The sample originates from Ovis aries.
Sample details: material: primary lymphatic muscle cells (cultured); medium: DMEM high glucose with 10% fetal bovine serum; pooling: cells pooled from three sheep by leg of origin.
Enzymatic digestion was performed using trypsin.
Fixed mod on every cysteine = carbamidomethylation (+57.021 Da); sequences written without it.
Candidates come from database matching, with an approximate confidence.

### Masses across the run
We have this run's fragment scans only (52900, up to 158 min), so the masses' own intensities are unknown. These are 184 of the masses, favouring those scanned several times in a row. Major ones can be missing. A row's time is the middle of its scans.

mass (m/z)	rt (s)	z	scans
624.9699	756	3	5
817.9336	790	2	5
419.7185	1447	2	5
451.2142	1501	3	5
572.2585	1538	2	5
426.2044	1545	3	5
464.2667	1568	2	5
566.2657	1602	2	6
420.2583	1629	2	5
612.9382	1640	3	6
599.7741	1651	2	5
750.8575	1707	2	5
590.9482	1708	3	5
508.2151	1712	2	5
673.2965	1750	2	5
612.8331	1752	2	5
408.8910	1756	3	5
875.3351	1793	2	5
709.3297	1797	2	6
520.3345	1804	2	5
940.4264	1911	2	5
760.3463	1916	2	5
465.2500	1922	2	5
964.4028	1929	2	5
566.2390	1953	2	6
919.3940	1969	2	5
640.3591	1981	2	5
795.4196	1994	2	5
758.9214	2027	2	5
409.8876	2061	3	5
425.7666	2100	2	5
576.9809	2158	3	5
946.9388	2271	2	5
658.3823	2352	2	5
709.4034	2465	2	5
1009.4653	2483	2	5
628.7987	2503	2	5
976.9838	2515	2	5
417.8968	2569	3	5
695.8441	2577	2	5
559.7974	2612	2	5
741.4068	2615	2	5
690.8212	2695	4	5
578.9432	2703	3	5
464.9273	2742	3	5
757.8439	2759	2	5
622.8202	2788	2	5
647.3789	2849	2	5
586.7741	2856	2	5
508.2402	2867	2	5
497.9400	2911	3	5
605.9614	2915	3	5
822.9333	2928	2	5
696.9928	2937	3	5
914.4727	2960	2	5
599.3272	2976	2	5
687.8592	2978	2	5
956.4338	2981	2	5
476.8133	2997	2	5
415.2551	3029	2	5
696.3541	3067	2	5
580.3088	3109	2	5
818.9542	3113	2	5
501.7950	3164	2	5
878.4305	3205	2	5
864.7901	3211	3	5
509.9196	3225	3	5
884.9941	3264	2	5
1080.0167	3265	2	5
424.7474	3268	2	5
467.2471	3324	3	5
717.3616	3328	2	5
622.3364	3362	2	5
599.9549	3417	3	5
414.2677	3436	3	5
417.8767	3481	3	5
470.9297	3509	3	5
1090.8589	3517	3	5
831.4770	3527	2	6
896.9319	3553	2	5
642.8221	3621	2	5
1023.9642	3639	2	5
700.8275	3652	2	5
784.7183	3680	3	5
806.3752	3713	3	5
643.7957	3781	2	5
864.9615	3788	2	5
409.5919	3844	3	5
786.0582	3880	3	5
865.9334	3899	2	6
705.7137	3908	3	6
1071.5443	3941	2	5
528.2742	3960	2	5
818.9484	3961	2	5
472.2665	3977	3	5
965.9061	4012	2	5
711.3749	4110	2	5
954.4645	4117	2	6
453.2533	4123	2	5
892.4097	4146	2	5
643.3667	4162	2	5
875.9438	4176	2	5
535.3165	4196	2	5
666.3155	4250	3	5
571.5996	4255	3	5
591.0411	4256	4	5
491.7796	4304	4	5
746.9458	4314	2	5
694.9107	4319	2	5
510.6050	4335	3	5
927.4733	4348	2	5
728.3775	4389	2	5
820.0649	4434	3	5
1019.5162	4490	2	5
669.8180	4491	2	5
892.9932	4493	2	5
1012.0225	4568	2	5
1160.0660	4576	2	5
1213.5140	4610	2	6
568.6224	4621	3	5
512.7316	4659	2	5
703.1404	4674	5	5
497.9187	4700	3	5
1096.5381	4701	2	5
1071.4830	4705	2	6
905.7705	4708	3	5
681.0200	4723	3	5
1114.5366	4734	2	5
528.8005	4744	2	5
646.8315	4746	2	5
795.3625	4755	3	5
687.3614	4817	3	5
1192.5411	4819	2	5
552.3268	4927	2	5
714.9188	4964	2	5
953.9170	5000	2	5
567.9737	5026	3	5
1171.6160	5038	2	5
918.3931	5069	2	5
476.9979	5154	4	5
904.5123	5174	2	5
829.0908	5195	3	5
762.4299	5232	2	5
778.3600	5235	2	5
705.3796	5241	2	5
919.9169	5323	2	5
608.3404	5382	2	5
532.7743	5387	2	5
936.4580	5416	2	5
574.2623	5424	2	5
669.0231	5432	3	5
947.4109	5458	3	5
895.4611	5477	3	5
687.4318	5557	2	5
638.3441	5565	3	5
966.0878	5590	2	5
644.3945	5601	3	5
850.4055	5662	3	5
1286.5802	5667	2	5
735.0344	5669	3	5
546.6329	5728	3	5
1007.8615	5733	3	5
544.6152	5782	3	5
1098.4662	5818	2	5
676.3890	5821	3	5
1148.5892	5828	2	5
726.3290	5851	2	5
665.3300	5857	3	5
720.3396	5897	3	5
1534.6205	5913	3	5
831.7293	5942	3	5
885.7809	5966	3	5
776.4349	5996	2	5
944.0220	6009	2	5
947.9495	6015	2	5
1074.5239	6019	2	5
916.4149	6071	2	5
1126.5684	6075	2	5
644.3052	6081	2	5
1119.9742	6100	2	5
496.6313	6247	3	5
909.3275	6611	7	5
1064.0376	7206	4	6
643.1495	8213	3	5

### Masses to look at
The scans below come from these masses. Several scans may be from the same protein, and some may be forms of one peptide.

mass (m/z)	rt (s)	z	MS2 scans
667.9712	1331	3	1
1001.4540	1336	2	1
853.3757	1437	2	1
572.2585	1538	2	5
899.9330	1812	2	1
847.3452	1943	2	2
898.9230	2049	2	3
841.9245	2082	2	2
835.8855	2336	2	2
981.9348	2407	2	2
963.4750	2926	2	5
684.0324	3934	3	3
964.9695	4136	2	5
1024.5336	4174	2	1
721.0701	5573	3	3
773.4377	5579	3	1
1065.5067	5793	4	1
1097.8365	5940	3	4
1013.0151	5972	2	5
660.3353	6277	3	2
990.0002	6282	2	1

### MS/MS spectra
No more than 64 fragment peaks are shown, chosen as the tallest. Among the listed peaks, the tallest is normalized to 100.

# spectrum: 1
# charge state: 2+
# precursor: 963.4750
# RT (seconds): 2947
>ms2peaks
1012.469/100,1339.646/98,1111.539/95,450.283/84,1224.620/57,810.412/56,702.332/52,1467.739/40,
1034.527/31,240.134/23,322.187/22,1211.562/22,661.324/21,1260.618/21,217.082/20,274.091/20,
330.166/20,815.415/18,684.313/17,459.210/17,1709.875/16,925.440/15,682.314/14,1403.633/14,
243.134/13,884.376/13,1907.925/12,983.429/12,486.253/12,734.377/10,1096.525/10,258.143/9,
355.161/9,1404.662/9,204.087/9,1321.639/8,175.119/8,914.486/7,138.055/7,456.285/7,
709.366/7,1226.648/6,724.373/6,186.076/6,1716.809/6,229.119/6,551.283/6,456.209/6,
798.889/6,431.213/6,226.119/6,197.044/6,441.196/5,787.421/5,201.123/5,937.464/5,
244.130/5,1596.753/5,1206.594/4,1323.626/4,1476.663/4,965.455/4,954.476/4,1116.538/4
Fragment annotation: y3 (450.283), y6 (709.366), y7 (810.412), y8 (925.440), y9 (1012.469), y10 (1111.539), y11 (1224.620), y12 (1339.646), y13 (1467.739), y13^2+ (734.377), y14^2+ (798.889), y15 (1709.875), b2 (217.082), b3 (330.166), b4 (459.210), b6 (702.332), b7 (815.415), b8 (914.486), b10 (1116.538), b14 (1476.663), y12-18 (1321.639), y12-18^2+ (661.324), b4-18 (441.196), b6-18 (684.313), a4 (431.213), a7 (787.421), prec-18^2+ (954.476), internal DL-28 (201.123), internal DL (229.119), internal EK-18 (240.134), internal LE (243.134), internal KD (244.130), internal EK (258.143), internal KDIV (456.285), internal DLEK (486.253)
Suggested sequence: TDLEKDIVSDTSGDFRK
Reliability: 0.99
Close rivals: none
Protein: Annexin A2 (ANXA2, A2SW69)

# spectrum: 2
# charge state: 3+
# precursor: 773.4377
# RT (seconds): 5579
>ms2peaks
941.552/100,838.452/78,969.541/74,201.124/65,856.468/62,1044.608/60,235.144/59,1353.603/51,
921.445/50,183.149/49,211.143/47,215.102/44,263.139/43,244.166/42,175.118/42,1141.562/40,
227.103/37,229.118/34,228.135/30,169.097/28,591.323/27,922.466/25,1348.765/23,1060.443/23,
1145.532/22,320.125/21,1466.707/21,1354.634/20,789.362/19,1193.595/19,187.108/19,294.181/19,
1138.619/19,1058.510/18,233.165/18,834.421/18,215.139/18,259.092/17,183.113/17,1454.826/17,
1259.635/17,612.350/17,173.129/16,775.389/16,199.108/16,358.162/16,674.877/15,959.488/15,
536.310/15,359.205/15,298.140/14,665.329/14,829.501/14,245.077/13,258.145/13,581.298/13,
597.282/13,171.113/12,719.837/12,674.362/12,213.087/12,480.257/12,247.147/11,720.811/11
Fragment annotation: y5 (612.350), y10 (1138.619), y12 (1348.765), y12^2+ (674.877), b9 (856.468), b10 (969.541), b9-18 (838.452), a10 (941.552)
Suggested sequence: RQGGLGSISIPLLADLNHQISK with an M+1 precursor
Reliability: 0.60
Close rivals: none
Protein: thioredoxin-dependent peroxiredoxin (JEQ12_019750, A0A6P7DLD5), if the peptide is right

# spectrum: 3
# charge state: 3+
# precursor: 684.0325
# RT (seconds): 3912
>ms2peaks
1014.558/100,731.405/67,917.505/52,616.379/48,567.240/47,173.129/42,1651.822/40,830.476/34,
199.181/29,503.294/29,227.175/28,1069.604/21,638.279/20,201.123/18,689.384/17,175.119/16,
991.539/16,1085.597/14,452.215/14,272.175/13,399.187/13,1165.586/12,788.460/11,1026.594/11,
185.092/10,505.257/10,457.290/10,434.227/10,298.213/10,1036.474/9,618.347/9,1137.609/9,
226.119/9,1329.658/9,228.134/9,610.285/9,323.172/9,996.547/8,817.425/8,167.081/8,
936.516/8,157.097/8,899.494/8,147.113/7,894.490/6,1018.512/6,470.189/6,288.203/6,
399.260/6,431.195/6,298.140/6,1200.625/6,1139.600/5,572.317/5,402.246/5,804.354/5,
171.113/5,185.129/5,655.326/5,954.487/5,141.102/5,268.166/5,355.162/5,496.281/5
Fragment annotation: y1 (175.119), y2 (288.203), y3 (402.246), y4 (503.294), y5 (616.379), y6 (731.405), y7 (830.476), y8 (917.505), y9 (1014.558), y10 (1085.597), y11 (1200.625), y12 (1329.658), y15 (1651.822), b2 (227.175), b3 (298.213), b4 (399.260), y8-18 (899.494), y9-18 (996.547), b10-18 (1018.512), a2 (199.181), internal PS-28 (157.097), internal PS-18 (167.081), internal PS (185.092), internal LA (185.129), internal PQ (226.119), internal NI (228.134), internal PPQ (323.172), internal PQE (355.162), internal PSVD (399.187), internal PPQE (452.215), internal PQED (470.189), internal PPQED (567.240), internal PPQEDA (638.279)
Suggested sequence: ILATPPQEDAPSVDITNIR
Reliability: 0.99
Close rivals: none
Protein: Transketolase (JEQ12_008381, A0A6P3EPF2)

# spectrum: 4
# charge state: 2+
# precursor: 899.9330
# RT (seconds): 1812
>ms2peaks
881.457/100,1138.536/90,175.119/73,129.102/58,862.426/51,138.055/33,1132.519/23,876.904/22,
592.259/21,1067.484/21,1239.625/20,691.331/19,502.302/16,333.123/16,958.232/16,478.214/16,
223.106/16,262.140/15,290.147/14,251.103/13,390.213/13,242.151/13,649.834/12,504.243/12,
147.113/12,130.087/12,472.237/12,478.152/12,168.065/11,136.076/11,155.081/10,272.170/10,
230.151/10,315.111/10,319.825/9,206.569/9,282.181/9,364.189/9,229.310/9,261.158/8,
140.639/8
Fragment annotation: y1 (147.113), y2 (262.140), y4 (478.214), y5 (592.259), y6 (691.331), y10 (1138.536), b2 (230.151), y1-18 (129.102), y1-17 (130.087), internal AVA (242.151), internal CTA-18 (315.111), internal CTA (333.123)
Suggested sequence: KTCTAVAFTQVNSEDK
Reliability: 0.99
Close rivals: none
Protein: Ribosomal protein L7a (RPL7A, A0AC11EDA6)

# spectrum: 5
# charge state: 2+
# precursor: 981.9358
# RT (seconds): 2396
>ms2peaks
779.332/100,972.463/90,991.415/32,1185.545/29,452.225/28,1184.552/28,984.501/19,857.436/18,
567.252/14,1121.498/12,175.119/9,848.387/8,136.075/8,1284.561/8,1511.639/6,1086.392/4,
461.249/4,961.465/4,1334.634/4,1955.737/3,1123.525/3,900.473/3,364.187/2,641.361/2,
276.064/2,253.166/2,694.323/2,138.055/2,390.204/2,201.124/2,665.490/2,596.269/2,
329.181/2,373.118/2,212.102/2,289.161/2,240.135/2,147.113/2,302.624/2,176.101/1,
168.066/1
Fragment annotation: y1 (175.119), y3 (289.161), y4 (452.225), y5 (567.252), y7 (779.332), y9 (991.415), b5 (641.361), b7 (857.436), b8 (972.463), b10 (1184.552), b13 (1511.639), b2-17 (253.166), imm Y (136.075), b10 M+1 (1185.545)
Suggested sequence: IRLEETDDPDPDDYGGR
Reliability: 0.99
Close rivals: none
Protein: Calpain-1 catalytic subunit (JEQ12_011227, A0A836CV14)

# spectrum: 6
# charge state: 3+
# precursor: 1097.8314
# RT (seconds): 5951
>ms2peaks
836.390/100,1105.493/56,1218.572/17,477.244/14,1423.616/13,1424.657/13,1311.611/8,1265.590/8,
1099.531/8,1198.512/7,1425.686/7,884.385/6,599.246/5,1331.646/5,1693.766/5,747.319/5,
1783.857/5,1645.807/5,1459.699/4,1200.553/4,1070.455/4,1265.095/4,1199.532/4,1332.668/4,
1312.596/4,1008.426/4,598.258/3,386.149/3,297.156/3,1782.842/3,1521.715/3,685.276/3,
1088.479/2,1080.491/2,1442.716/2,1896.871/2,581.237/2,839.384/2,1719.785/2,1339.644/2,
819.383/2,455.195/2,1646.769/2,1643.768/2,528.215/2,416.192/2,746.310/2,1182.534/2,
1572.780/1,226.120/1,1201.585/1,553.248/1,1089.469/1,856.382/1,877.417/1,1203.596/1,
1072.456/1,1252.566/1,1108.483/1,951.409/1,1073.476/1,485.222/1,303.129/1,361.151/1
Fragment annotation: y4 (477.244), y7 (836.390), y8 (951.409), y9 (1008.426), y10 (1105.493), y10^2+ (553.248), y11 (1218.572), y12 (1331.646), y13 (1459.699), y14 (1645.807), y15 (1782.842), y21^2+ (1265.095), b3 (303.129), y10-17 (1088.479), y11-18 (1200.553), y13-17 (1442.716), b6-17 (528.215), b7-18 (598.258), b7-17 (599.246), b8-17 (746.310), internal PQ (226.120), internal PQC (386.149), y21^2+ M+1 (1265.590), y15 M+1 (1783.857)
Suggested sequence: SNTGGQAFPQCVFDHWQILPGDPFDNTSR
Reliability: 0.90
Close rivals: none
Protein: Elongation factor 2 (EEF2, A0A6P3TM14)

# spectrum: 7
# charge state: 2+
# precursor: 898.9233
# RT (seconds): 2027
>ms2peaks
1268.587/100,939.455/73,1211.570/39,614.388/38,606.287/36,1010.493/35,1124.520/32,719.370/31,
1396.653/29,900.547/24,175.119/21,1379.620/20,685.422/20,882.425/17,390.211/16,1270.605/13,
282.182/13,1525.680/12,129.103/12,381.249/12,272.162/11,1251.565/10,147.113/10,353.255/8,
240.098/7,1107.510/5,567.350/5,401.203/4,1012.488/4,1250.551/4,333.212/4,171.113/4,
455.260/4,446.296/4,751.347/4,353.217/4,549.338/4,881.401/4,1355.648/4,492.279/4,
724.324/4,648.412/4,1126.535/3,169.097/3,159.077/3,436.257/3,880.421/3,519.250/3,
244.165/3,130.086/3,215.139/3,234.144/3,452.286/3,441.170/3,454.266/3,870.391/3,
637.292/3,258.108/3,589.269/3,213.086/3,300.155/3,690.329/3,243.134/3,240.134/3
Fragment annotation: y1 (175.119), y3 (390.211), y4 (519.250), y5 (606.287), y6 (719.370), y7 (882.425), y8 (939.455), y9 (1010.493), y10 (1124.520), y11 (1211.570), y12 (1268.587), y13 (1396.653), y14 (1525.680), b2 (159.077), b3 (272.162), b4 (401.203), y10-17 (1107.510), y12-17 (1251.565), y13-17 (1379.620), a3 (244.165), internal GI (171.113), internal IE-28 (215.139), internal EQ-18 (240.098), internal IE (243.134), internal EQ (258.108), internal GIE (300.155)
Suggested sequence: TGIEQGSNAGYLSESQR
Reliability: 0.99
Close rivals: none
Protein: Trifunctional enzyme subunit alpha, mitochondrial (HADHA, B6UV59)

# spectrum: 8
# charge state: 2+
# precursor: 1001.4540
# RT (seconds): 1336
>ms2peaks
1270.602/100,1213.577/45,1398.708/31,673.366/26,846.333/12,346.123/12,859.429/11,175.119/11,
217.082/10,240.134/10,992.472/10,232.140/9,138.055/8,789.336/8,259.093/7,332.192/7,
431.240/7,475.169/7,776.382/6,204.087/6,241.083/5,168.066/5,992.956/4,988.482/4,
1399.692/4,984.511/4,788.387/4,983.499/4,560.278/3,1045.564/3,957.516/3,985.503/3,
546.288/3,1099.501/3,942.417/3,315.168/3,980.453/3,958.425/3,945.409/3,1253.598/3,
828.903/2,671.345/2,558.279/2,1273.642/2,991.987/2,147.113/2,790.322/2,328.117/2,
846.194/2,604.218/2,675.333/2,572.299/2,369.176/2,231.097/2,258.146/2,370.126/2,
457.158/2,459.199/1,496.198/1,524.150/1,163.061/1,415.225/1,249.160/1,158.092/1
Fragment annotation: y1 (175.119), y2 (232.140), y4 (431.240), y5 (560.278), y6 (673.366), y7 (788.387), y8 (859.429), y9 (988.482), y11 (1213.577), y12 (1270.602), y13 (1398.708), y15^2+ (828.903), b2 (217.082), b3 (346.123), b4 (475.169), b5 (604.218), b7 (789.336), y1-17 (158.092), y10-17 (1099.501), y12-17 (1253.598), b3-18 (328.117), b4-18 (457.158), prec-17^2+ (992.956), internal EE-28 (231.097), internal EK-18 (240.134), internal EE-18 (241.083), internal EK (258.146), internal EE (259.093), internal EKG (315.168)
Suggested sequence: SEEEEKGPQEADLEAQGR
Reliability: 0.99
Close rivals: none
Protein: Transmembrane protein 119 (TMEM119, A0AC11E354)

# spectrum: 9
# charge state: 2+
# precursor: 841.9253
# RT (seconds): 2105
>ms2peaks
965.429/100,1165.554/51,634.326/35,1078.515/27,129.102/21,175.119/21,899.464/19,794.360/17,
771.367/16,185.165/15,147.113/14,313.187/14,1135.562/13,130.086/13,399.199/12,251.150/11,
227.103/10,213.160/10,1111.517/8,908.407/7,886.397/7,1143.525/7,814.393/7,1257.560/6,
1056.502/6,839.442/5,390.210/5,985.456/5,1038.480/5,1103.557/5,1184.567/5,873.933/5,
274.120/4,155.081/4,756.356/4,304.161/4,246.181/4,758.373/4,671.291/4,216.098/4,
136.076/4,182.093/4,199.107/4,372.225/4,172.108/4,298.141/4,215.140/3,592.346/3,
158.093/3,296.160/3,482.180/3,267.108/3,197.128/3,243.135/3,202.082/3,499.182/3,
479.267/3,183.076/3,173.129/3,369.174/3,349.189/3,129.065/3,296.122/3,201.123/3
Fragment annotation: y1 (147.113), y2 (246.181), y7 (771.367), y8 (886.397), y9 (985.456), y10 (1056.502), y11 (1143.525), y12 (1257.560), b3 (313.187), y1-18 (129.102), y1-17 (130.086), y10-18 (1038.480), b2-18 (182.093), b2-17 (183.076), b3-17 (296.160), a2 (172.108)
Suggested sequence: QALLNSAVDHGSDEVK
Reliability: 0.90
Close rivals: none
Protein: T-complex protein 1 subunit beta (JEQ12_014498, A0A836AH40)
Probable co-eluting peptide: AGSDGESIGNCPFSQR [z=2] - b2 (129.065), y1 (175.119), b3 (216.098), y3 (390.210), y5 (634.326), y6 (794.360), y7 (908.407), y8 (965.429), y9 (1078.515)

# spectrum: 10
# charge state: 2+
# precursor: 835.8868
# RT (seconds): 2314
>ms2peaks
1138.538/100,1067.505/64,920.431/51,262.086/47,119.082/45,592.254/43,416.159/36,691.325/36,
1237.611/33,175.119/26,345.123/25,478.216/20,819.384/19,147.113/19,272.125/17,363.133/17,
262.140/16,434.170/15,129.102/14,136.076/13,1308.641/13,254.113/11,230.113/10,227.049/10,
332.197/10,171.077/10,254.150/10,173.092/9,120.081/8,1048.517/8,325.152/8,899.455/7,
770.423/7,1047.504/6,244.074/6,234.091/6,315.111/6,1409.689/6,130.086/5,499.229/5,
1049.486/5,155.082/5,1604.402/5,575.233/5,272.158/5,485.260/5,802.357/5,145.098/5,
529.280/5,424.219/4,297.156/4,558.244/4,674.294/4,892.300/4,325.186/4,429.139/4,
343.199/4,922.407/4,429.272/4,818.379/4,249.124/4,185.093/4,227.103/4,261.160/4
Compared with scan 4, the neutral mass is about 128.09 Da lighter. The peaks in common include that scan's y1, y2, y4, y5, y6 and y10.
Fragment annotation: y1 (147.113), y2 (262.140), y4 (478.216), y5 (592.254), y6 (691.325), y7 (819.384), y8 (920.431), y9 (1067.505), y10 (1138.538), y11 (1237.611), y12 (1308.641), y13 (1409.689), b2 (262.086), b3 (363.133), b4 (434.170), y1-18 (129.102), y1-17 (130.086), y5-17 (575.233), y6-17 (674.294), y7-17 (802.357), y9-18 (1049.486), b2-18 (244.074), b3-18 (345.123), b4-18 (416.159), a2 (234.091), internal TA-28 (145.098), internal TA-18 (155.082), internal TA (173.092), internal TQ (230.113), internal FT (249.124), internal TAVA (343.199), imm F (120.081)
Suggested sequence: TCTAVAFTQVNSEDK
Reliability: 0.99
Close rivals: none
Protein: Ribosomal protein L7a (RPL7A, A0AC11EDA6)

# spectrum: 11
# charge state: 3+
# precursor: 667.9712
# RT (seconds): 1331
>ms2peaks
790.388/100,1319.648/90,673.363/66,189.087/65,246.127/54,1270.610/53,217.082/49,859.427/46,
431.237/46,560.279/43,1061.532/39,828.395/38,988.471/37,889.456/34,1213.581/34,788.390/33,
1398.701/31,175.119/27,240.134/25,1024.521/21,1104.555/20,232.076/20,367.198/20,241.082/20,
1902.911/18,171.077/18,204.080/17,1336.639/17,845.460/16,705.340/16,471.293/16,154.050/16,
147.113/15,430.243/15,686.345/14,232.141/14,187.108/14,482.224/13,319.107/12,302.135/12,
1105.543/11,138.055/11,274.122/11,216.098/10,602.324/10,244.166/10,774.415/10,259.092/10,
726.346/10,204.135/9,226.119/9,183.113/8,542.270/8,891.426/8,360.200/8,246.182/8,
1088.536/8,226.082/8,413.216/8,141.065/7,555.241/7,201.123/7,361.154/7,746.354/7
Same neutral mass as scan 8, in a different charge state and at about the same time. Recurring here: scan 8's y5, y6, y7, y8, y9, y11, y12 and y13.
Fragment annotation: y1 (175.119), y2 (232.141), y3 (360.200), y4 (431.237), y5 (560.279), y6 (673.363), y7 (788.390), y8 (859.427), y9 (988.471), y11 (1213.581), y12 (1270.610), y13 (1398.701), b2 (217.082), y5-18 (542.270), a2 (189.087)
Suggested sequence: SEEEEKGPQEADLEAQGR
Reliability: 0.99
Close rivals: none
Protein: Transmembrane protein 119 (TMEM119, A0AC11E354)

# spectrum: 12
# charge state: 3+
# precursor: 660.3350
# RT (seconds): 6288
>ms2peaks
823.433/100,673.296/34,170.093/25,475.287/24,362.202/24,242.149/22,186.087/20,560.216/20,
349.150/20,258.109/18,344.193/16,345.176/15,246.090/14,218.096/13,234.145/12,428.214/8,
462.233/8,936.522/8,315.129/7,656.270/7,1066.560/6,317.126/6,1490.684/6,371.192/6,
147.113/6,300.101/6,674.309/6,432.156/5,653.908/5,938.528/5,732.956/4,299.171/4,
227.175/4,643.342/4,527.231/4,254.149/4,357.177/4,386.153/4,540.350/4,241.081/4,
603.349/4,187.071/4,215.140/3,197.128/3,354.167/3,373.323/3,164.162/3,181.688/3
Fragment annotation: y1 (147.113), y2 (234.145), y3 (362.202), y4 (475.287), y5 (603.349), y7 (823.433), y8 (936.522), b2 (246.090), b3 (317.126), b4 (432.156), b5 (560.216), b6 (673.296), y3-18 (344.193), y3-17 (345.176), y6-17 (643.342), b3-17 (300.101), b6-17 (656.270), a2 (218.096), internal GQ (186.087), internal AD (187.071), internal II (227.175), internal QI (242.149), internal QE (258.109), internal GQI (299.171), internal ADQ (315.129), internal YGQ (349.150), internal DQI (357.177), internal IQE (371.192), internal ADQI (428.214), internal IYGQ (462.233)
Suggested sequence: NMADQIIQEIYGQIQSK
Reliability: 0.99
Close rivals: none
Protein: Transketolase (JEQ12_008381, A0A6P3EPF2)

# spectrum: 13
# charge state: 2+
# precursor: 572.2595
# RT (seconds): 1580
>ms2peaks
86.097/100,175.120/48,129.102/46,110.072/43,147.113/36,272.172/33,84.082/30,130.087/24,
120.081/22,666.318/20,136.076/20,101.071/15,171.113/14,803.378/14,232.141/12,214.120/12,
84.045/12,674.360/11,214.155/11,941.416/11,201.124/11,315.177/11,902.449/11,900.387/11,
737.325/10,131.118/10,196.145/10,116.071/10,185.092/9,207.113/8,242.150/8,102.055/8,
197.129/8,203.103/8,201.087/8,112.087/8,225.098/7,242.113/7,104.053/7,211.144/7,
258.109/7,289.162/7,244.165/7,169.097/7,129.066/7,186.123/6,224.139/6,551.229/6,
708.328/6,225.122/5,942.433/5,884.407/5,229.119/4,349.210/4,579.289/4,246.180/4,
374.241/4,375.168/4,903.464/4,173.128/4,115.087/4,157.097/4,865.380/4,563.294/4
Fragment annotation: y1 (175.120), y4 (551.229), y6 (737.325), y7 (884.407), y8 (941.416), b2 (203.103), b2-18 (185.092), b3-18 (242.113), imm E-18 (84.045), imm E (102.055), imm R-17 (112.087), imm F (120.081)
Suggested sequence: TTGFSVESCR
Reliability: 0.99
Close rivals: none
Protein: Calpain-1 catalytic subunit (JEQ12_011227, A0A836CV14)

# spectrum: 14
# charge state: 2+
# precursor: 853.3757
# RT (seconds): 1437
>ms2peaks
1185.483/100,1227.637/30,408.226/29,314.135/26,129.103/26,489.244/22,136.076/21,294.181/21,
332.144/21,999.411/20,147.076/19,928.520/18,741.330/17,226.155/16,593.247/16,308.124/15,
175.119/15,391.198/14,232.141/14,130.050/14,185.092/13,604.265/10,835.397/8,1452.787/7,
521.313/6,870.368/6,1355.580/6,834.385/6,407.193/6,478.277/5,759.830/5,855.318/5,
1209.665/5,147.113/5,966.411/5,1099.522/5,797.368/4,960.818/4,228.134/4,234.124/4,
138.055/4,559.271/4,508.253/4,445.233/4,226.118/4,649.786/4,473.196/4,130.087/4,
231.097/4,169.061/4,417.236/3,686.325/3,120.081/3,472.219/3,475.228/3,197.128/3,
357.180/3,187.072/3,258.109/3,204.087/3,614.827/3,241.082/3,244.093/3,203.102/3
Fragment annotation: y1 (175.119), y2 (232.141), y4 (489.244), y5 (604.265), y6 (741.330), y7 (870.368), y8 (999.411), y10 (1185.483), y10^2+ (593.247), y11^2+ (649.786), y12 (1355.580), y13^2+ (759.830), b4 (407.193), b8 (835.397), y4-17 (472.219), internal GE-18 (169.061), internal GE (187.072), internal GIG (228.134), internal DQ (244.093), internal QE (258.109), internal SYG (308.124), internal GIGE (357.180), internal YGIG (391.198), imm Y (136.076)
Suggested sequence: VSYGIGEEEHDQEGR with an M+1 precursor
Reliability: 0.90
Close rivals: none

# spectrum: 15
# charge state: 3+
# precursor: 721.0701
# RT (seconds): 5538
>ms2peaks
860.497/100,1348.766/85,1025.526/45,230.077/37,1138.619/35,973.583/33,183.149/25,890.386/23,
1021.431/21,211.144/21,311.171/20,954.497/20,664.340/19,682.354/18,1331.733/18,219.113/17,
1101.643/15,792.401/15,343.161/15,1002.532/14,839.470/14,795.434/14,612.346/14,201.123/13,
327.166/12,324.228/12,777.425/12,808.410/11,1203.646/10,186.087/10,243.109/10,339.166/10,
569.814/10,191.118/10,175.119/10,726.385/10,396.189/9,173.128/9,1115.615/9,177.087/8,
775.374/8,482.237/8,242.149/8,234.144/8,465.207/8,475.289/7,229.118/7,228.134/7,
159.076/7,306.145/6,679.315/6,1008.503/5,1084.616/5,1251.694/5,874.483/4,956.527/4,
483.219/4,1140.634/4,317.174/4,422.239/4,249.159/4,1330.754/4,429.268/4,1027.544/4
Fragment annotation: y2 (234.144), y4 (475.289), y5 (612.346), y6 (726.385), y7 (839.470), y8 (954.497), y9 (1025.526), y10 (1138.619), y10^2+ (569.814), y11 (1251.694), y12 (1348.766), b2 (186.087), b3 (243.109), y9-17 (1008.503), y12-18 (1330.754), y12-17 (1331.733), b4-17 (339.166), b5-17 (396.189), b6-18 (482.237), b6-17 (483.219), b8-18 (682.354), b9-18 (795.434), internal GGL (228.134), internal IPL (324.228), internal DLN (343.161)
Suggested sequence: QGGLGSISIPLLADLNHQISK
Reliability: 0.99
Close rivals: none
Protein: thioredoxin-dependent peroxiredoxin (JEQ12_019750, A0A6P7DLD5)

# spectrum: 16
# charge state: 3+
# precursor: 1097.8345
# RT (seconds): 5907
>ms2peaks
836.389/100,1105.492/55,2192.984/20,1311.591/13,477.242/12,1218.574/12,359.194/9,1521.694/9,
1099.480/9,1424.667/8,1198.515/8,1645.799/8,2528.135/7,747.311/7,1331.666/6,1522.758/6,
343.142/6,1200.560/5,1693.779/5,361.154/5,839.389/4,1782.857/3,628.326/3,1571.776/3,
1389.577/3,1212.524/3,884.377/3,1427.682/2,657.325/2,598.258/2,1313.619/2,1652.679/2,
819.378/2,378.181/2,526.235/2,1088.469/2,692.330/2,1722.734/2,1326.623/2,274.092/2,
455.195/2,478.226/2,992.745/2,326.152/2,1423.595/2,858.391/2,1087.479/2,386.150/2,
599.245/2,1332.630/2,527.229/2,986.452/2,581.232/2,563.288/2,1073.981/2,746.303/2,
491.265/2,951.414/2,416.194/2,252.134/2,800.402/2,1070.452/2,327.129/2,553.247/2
Same precursor as scan 6. The peaks in common include scan 6's y7, y8, y10, y10^2+, y11, y12, y14 and y15.
Fragment annotation: y4 (477.242), y7 (836.389), y8 (951.414), y10 (1105.492), y10^2+ (553.247), y11 (1218.574), y12 (1331.666), y14 (1645.799), y15 (1782.857), y10-18 (1087.479), y10-17 (1088.469), y11-18 (1200.560), y12-18^2+ (657.325), b7-18 (598.258), b7-17 (599.245), b8-17 (746.303), internal PQC (386.150), internal PQCVFD (747.311)
Suggested sequence: SNTGGQAFPQCVFDHWQILPGDPFDNTSR
Reliability: 0.90
Close rivals: none
Protein: Elongation factor 2 (EEF2, A0A6P3TM14)

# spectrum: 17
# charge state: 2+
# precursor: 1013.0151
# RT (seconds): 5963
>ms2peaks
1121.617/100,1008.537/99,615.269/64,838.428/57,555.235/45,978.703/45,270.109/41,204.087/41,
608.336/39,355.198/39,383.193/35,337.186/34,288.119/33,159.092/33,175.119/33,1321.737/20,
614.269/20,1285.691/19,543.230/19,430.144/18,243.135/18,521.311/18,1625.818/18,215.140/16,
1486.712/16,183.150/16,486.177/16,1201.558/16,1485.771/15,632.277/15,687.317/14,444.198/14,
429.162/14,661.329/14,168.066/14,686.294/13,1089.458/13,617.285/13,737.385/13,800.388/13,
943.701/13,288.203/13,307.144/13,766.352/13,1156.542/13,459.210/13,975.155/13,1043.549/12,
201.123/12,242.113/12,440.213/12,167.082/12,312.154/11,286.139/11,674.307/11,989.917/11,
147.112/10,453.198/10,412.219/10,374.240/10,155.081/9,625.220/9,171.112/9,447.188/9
Fragment annotation: y1 (147.112), y3 (374.240), y4 (521.311), y5 (608.336), y6 (737.385), y7 (838.428), y9 (1008.537), y10 (1121.617), y12 (1321.737), b3 (288.119), b3-18 (270.109), b4-18 (383.193), b5-18 (440.213), b6-18 (555.235), b7-18 (686.294), b15-18 (1486.712), internal IG (171.112), internal SI (201.123), internal TI (215.140), internal IGD (286.139), internal DMSI (447.188)
Suggested sequence: EGTIGDMSILGITESFQVK
Reliability: 0.99
Close rivals: none
Protein: T-complex protein 1 subunit beta (JEQ12_014498, A0A836AH40)

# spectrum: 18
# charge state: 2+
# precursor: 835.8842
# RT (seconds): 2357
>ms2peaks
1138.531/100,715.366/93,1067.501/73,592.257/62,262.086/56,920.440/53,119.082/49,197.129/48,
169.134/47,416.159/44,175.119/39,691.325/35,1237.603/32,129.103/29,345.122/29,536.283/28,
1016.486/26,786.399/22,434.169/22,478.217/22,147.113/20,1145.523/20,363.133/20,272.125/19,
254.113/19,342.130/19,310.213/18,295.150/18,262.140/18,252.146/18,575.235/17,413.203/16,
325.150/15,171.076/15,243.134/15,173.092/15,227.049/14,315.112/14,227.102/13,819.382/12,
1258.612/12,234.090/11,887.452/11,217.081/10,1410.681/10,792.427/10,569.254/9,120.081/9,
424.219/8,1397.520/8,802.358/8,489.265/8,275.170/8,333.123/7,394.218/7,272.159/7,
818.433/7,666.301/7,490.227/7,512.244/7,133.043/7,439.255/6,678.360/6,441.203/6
The same precursor as scan 10. Recurring here: that scan's y4, y5, y6, y7, y8, y9, y10 and y11.
Fragment annotation: y1 (147.113), y2 (262.140), y4 (478.217), y5 (592.257), y6 (691.325), y7 (819.382), y8 (920.440), y9 (1067.501), y10 (1138.531), y11 (1237.603), b2 (262.086), b3 (363.133), b4 (434.169), y1-18 (129.103), y5-17 (575.235), y7-17 (802.358), b3-18 (345.122), b4-18 (416.159), a2 (234.090), internal TA (173.092), internal TAV (272.159), internal CTA-18 (315.112), internal CTA (333.123), imm F (120.081), imm C(cam) (133.043)
Suggested sequence: TCTAVAFTQVNSEDK
Reliability: 0.99
Close rivals: none
Protein: Ribosomal protein L7a (RPL7A, A0AC11EDA6)
Probable co-eluting peptide: SEPVLEETAPEDVQK [z=2] - b2 (217.081), y2 (275.170), b4 (413.203), y4 (489.265), y6 (715.366), y7 (786.399), y8 (887.452), y9 (1016.486), y11 (1258.612)

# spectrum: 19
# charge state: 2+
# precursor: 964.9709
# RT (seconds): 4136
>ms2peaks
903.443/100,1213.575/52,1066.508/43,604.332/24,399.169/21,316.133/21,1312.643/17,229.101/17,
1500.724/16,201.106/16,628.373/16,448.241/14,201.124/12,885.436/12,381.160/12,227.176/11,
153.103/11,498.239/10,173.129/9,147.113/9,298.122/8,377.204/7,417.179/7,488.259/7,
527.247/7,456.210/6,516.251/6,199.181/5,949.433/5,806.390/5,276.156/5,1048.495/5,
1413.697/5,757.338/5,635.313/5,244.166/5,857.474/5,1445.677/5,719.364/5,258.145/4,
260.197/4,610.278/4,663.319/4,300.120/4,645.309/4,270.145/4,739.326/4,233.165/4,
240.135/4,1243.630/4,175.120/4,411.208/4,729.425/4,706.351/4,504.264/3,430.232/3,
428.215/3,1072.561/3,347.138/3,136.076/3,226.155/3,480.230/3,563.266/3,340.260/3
Fragment annotation: y1 (147.113), y2 (276.156), y3 (377.204), y4 (448.241), y6 (604.332), y7 (719.364), y8 (806.390), y9 (903.443), y10 (1066.508), y11 (1213.575), y12 (1312.643), y13 (1413.697), y14 (1500.724), b2 (201.124), b5 (516.251), y2-18 (258.145), y4-18 (430.232), y9-18 (885.436), y10-18 (1048.495), b4-18 (411.208), b5-18 (498.239), a2 (173.129), a5 (488.259), internal PM-28 (201.106), internal PM (229.101), internal PMS-18 (298.122), internal PSD (300.120), internal PMS (316.133), internal PMST (417.179), internal PSDGV (456.210), internal PSDGVA (527.247), internal PMSTVF (663.319), imm Y (136.076)
Suggested sequence: SIPMSTVFYPSDGVATEK
Reliability: 0.99
Close rivals: none
Protein: Transketolase (JEQ12_008381, A0A6P3EPF2)

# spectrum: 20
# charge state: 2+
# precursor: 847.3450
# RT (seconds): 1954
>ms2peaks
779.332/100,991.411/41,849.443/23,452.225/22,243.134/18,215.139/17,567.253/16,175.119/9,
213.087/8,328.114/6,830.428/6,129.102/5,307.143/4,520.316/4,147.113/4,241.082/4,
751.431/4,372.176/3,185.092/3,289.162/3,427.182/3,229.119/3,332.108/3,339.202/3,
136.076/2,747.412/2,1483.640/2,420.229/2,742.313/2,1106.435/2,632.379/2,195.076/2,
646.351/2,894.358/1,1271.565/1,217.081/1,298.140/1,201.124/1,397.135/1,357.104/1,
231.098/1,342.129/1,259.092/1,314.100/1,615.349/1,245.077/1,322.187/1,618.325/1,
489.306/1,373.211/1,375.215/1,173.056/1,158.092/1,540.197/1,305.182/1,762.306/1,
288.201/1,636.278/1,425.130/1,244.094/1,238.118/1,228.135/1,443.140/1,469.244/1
Relative to scan 5, this peptide measures about 269.18 Da lighter. Shared peaks include scan 5's y1, y3, y4, y5, y7 and y9. Shifted by that mass: scan 5's b5 to 372.176 (b3 here).
Fragment annotation: y1 (175.119), y3 (289.162), y4 (452.225), y5 (567.253), y7 (779.332), y8 (894.358), y9 (991.411), y10 (1106.435), b2 (243.134), b3 (372.176), y1-17 (158.092), y7-17 (762.306), a2 (215.139), internal DP-28 (185.092), internal DP (213.087), internal TD (217.081), internal ET (231.098), internal EE-18 (241.082), internal EE (259.092), internal TDD-18 (314.100), internal DDP (328.114), internal TDD (332.108), internal DDPD (443.140), internal PDPDD (540.197), imm Y (136.076)
Suggested sequence: LEETDDPDPDDYGGR
Reliability: 0.99
Close rivals: none
Protein: Calpain-1 catalytic subunit (JEQ12_011227, A0A836CV14)

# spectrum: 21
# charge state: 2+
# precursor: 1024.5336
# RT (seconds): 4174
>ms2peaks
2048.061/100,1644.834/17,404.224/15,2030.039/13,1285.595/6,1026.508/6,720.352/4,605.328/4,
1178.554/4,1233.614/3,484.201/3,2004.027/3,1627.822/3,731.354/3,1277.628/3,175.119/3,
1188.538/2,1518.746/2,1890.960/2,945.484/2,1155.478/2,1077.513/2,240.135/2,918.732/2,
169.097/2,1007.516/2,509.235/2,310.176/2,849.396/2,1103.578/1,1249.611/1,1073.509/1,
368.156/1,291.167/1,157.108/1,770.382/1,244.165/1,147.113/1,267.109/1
Fragment annotation: y1 (175.119), y4 (404.224), y10 (1103.578), b8 (945.484), b14 (1644.834), y1-18 (157.108), b14-17 (1627.822), prec (2048.061)
Suggested sequence: RPTELFSNPQFIVDGATR
Reliability: 0.60
Close rivals: none
Protein: Calpain-1 catalytic subunit (JEQ12_011227, A0A836CV14), if the peptide is right

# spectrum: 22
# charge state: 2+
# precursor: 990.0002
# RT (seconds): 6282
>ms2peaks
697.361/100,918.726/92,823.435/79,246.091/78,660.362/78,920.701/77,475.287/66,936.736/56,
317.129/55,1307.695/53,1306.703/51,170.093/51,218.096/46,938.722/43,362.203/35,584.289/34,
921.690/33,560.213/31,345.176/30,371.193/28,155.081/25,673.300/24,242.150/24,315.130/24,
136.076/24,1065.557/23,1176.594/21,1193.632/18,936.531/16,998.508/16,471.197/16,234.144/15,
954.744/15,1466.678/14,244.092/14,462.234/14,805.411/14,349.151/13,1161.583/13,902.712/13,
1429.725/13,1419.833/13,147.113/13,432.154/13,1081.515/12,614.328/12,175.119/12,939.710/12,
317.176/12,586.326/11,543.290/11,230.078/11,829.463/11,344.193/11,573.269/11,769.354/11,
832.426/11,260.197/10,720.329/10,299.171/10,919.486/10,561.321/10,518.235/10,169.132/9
The same neutral mass as scan 12, in a different charge state and at about the same time. The peaks in common include scan 12's b4, b5, b6, y1, y2, y3, y4 and y7.
Fragment annotation: y1 (147.113), y2 (234.144), y3 (362.203), y4 (475.287), y6 (660.362), y7 (823.435), y9 (1065.557), y10 (1193.632), y11 (1306.703), b2 (246.091), b3 (317.129), b4 (432.154), b5 (560.213), b6 (673.300), y3-18 (344.193), y3-17 (345.176), y5-17 (586.326), y7-18 (805.411), y8-17 (919.486), y10-17 (1176.594), b7-17 (769.354), a2 (218.096), internal QI (242.150), internal DQ (244.092), internal GQI (299.171), internal ADQ (315.130), internal YGQ (349.151), internal IQE (371.193), internal IYGQ (462.234), imm Y (136.076), y11 M+1 (1307.695)
Suggested sequence: NMADQIIQEIYGQIQSK
Reliability: 0.99
Close rivals: none
Protein: Transketolase (JEQ12_008381, A0A6P3EPF2)
Probable co-eluting peptide: HFADLLPGFLQAVNDSCYQNDDSVLK [z=3] - y2 (260.197), b4 (471.197), y5 (561.321), b9 (998.508), y9 (1081.515)

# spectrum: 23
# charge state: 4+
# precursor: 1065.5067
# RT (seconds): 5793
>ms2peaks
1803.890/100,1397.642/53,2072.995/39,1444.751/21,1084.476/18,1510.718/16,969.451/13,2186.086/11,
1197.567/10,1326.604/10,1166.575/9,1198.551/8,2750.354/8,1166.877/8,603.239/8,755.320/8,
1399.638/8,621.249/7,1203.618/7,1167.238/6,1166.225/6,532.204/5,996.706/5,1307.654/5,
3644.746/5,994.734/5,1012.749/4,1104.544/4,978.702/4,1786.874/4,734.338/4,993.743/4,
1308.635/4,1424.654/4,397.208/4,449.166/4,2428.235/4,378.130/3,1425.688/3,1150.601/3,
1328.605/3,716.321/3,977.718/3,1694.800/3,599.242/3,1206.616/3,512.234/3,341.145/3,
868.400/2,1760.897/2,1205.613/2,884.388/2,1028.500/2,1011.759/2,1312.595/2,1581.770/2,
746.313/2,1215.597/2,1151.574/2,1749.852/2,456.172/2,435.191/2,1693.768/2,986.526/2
Relative to scan 16, this peptide measures about 967.52 Da heavier. Shifted by that mass: that scan's y4 to 1444.751 (y13 here), y7 to 1803.890 (y16 here), y10 to 2072.995 (y19 here), y11 to 2186.086 (y20 here), y15 to 2750.354 (y24 here).
Fragment annotation: y9 (986.526), y13 (1444.751), y16 (1803.890), y19 (2072.995), y20 (2186.086), y24 (2750.354), y30^3+ (1166.225), b36^3+ (1328.605), y16-17 (1786.874), y19-17^2+ (1028.500), y22-17^2+ (1205.613), b7-17 (599.242), b8-17 (746.313)
Suggested sequence: SNTGGQAFPQCVFDHWQILPGDPFDNTSRPSQVVAETR
Reliability: 0.60
Close rivals: none
Protein: Elongation factor 2 (EEF2, A0A6P3TM14), if the peptide is right
Probable co-eluting peptide: TAFDDAIAELDTLNEDSYK [z=2] - y3 (397.208), y4 (512.234), b6 (621.249), b7 (734.338), y6 (755.320), y7 (868.400), y8 (969.451), y9 (1084.476), y10 (1197.567), y11 (1326.604), y12 (1397.642), y13 (1510.718), y14 (1581.770)

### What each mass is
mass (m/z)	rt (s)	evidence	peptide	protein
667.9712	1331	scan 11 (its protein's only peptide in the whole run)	SEEEEKGPQEADLEAQGR	TMEM119 (rests on one peptide)
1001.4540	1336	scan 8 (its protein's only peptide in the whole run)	SEEEEKGPQEADLEAQGR	TMEM119 (rests on one peptide)
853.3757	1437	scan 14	VSYGIGEEEHDQEGR with an M+1 precursor	-
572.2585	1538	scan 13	TTGFSVESCR	Calpain-1 catalytic subunit (A0A836CV14)
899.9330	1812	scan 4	KTCTAVAFTQVNSEDK	RPL7A
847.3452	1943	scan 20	LEETDDPDPDDYGGR	Calpain-1 catalytic subunit (A0A836CV14)
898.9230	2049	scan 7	TGIEQGSNAGYLSESQR	HADHA
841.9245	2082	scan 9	QALLNSAVDHGSDEVK	T-complex protein 1 subunit beta (A0A836AH40)
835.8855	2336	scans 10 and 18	TCTAVAFTQVNSEDK	RPL7A
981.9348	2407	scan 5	IRLEETDDPDPDDYGGR	Calpain-1 catalytic subunit (A0A836CV14)
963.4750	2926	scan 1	TDLEKDIVSDTSGDFRK	ANXA2
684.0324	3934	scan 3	ILATPPQEDAPSVDITNIR	Transketolase (A0A6P3EPF2)
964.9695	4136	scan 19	SIPMSTVFYPSDGVATEK	Transketolase (A0A6P3EPF2)
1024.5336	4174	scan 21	RPTELFSNPQFIVDGATR (uncertain)	Calpain-1 catalytic subunit (A0A836CV14), if the peptide is right
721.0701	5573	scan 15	QGGLGSISIPLLADLNHQISK	thioredoxin-dependent peroxiredoxin (A0A6P7DLD5)
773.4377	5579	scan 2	RQGGLGSISIPLLADLNHQISK with an M+1 precursor (uncertain)	thioredoxin-dependent peroxiredoxin (A0A6P7DLD5), if the peptide is right
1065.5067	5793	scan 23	SNTGGQAFPQCVFDHWQILPGDPFDNTSRPSQVVAETR (uncertain)	EEF2, if the peptide is right
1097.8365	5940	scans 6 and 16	SNTGGQAFPQCVFDHWQILPGDPFDNTSR	EEF2
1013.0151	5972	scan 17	EGTIGDMSILGITESFQVK	T-complex protein 1 subunit beta (A0A836AH40)
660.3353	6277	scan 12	NMADQIIQEIYGQIQSK	Transketolase (A0A6P3EPF2)
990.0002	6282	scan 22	NMADQIIQEIYGQIQSK	Transketolase (A0A6P3EPF2)

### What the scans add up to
- Scans 3, 12, 19 and 22: 3 peptides of Transketolase (JEQ12_008381, A0A6P3EPF2). These scans cover residues 265-281, 284-302 and 439-456 of its 623 residues.
- Scans 4, 10 and 18: 2 peptides of Ribosomal protein L7a (RPL7A, A0AC11EDA6). These scans cover residues 259-274 of its 328 residues.
- Scans 5, 13 and 20: 3 peptides of Calpain-1 catalytic subunit (JEQ12_011227, A0A836CV14). These scans cover residues 399-415 and 584-593 of its 1255 residues. Scan 21 may belong here too.
- Scans 9 and 17: 2 peptides of T-complex protein 1 subunit beta (JEQ12_014498, A0A836AH40). These scans cover residues 723-738 and 1066-1084 of its 1119 residues.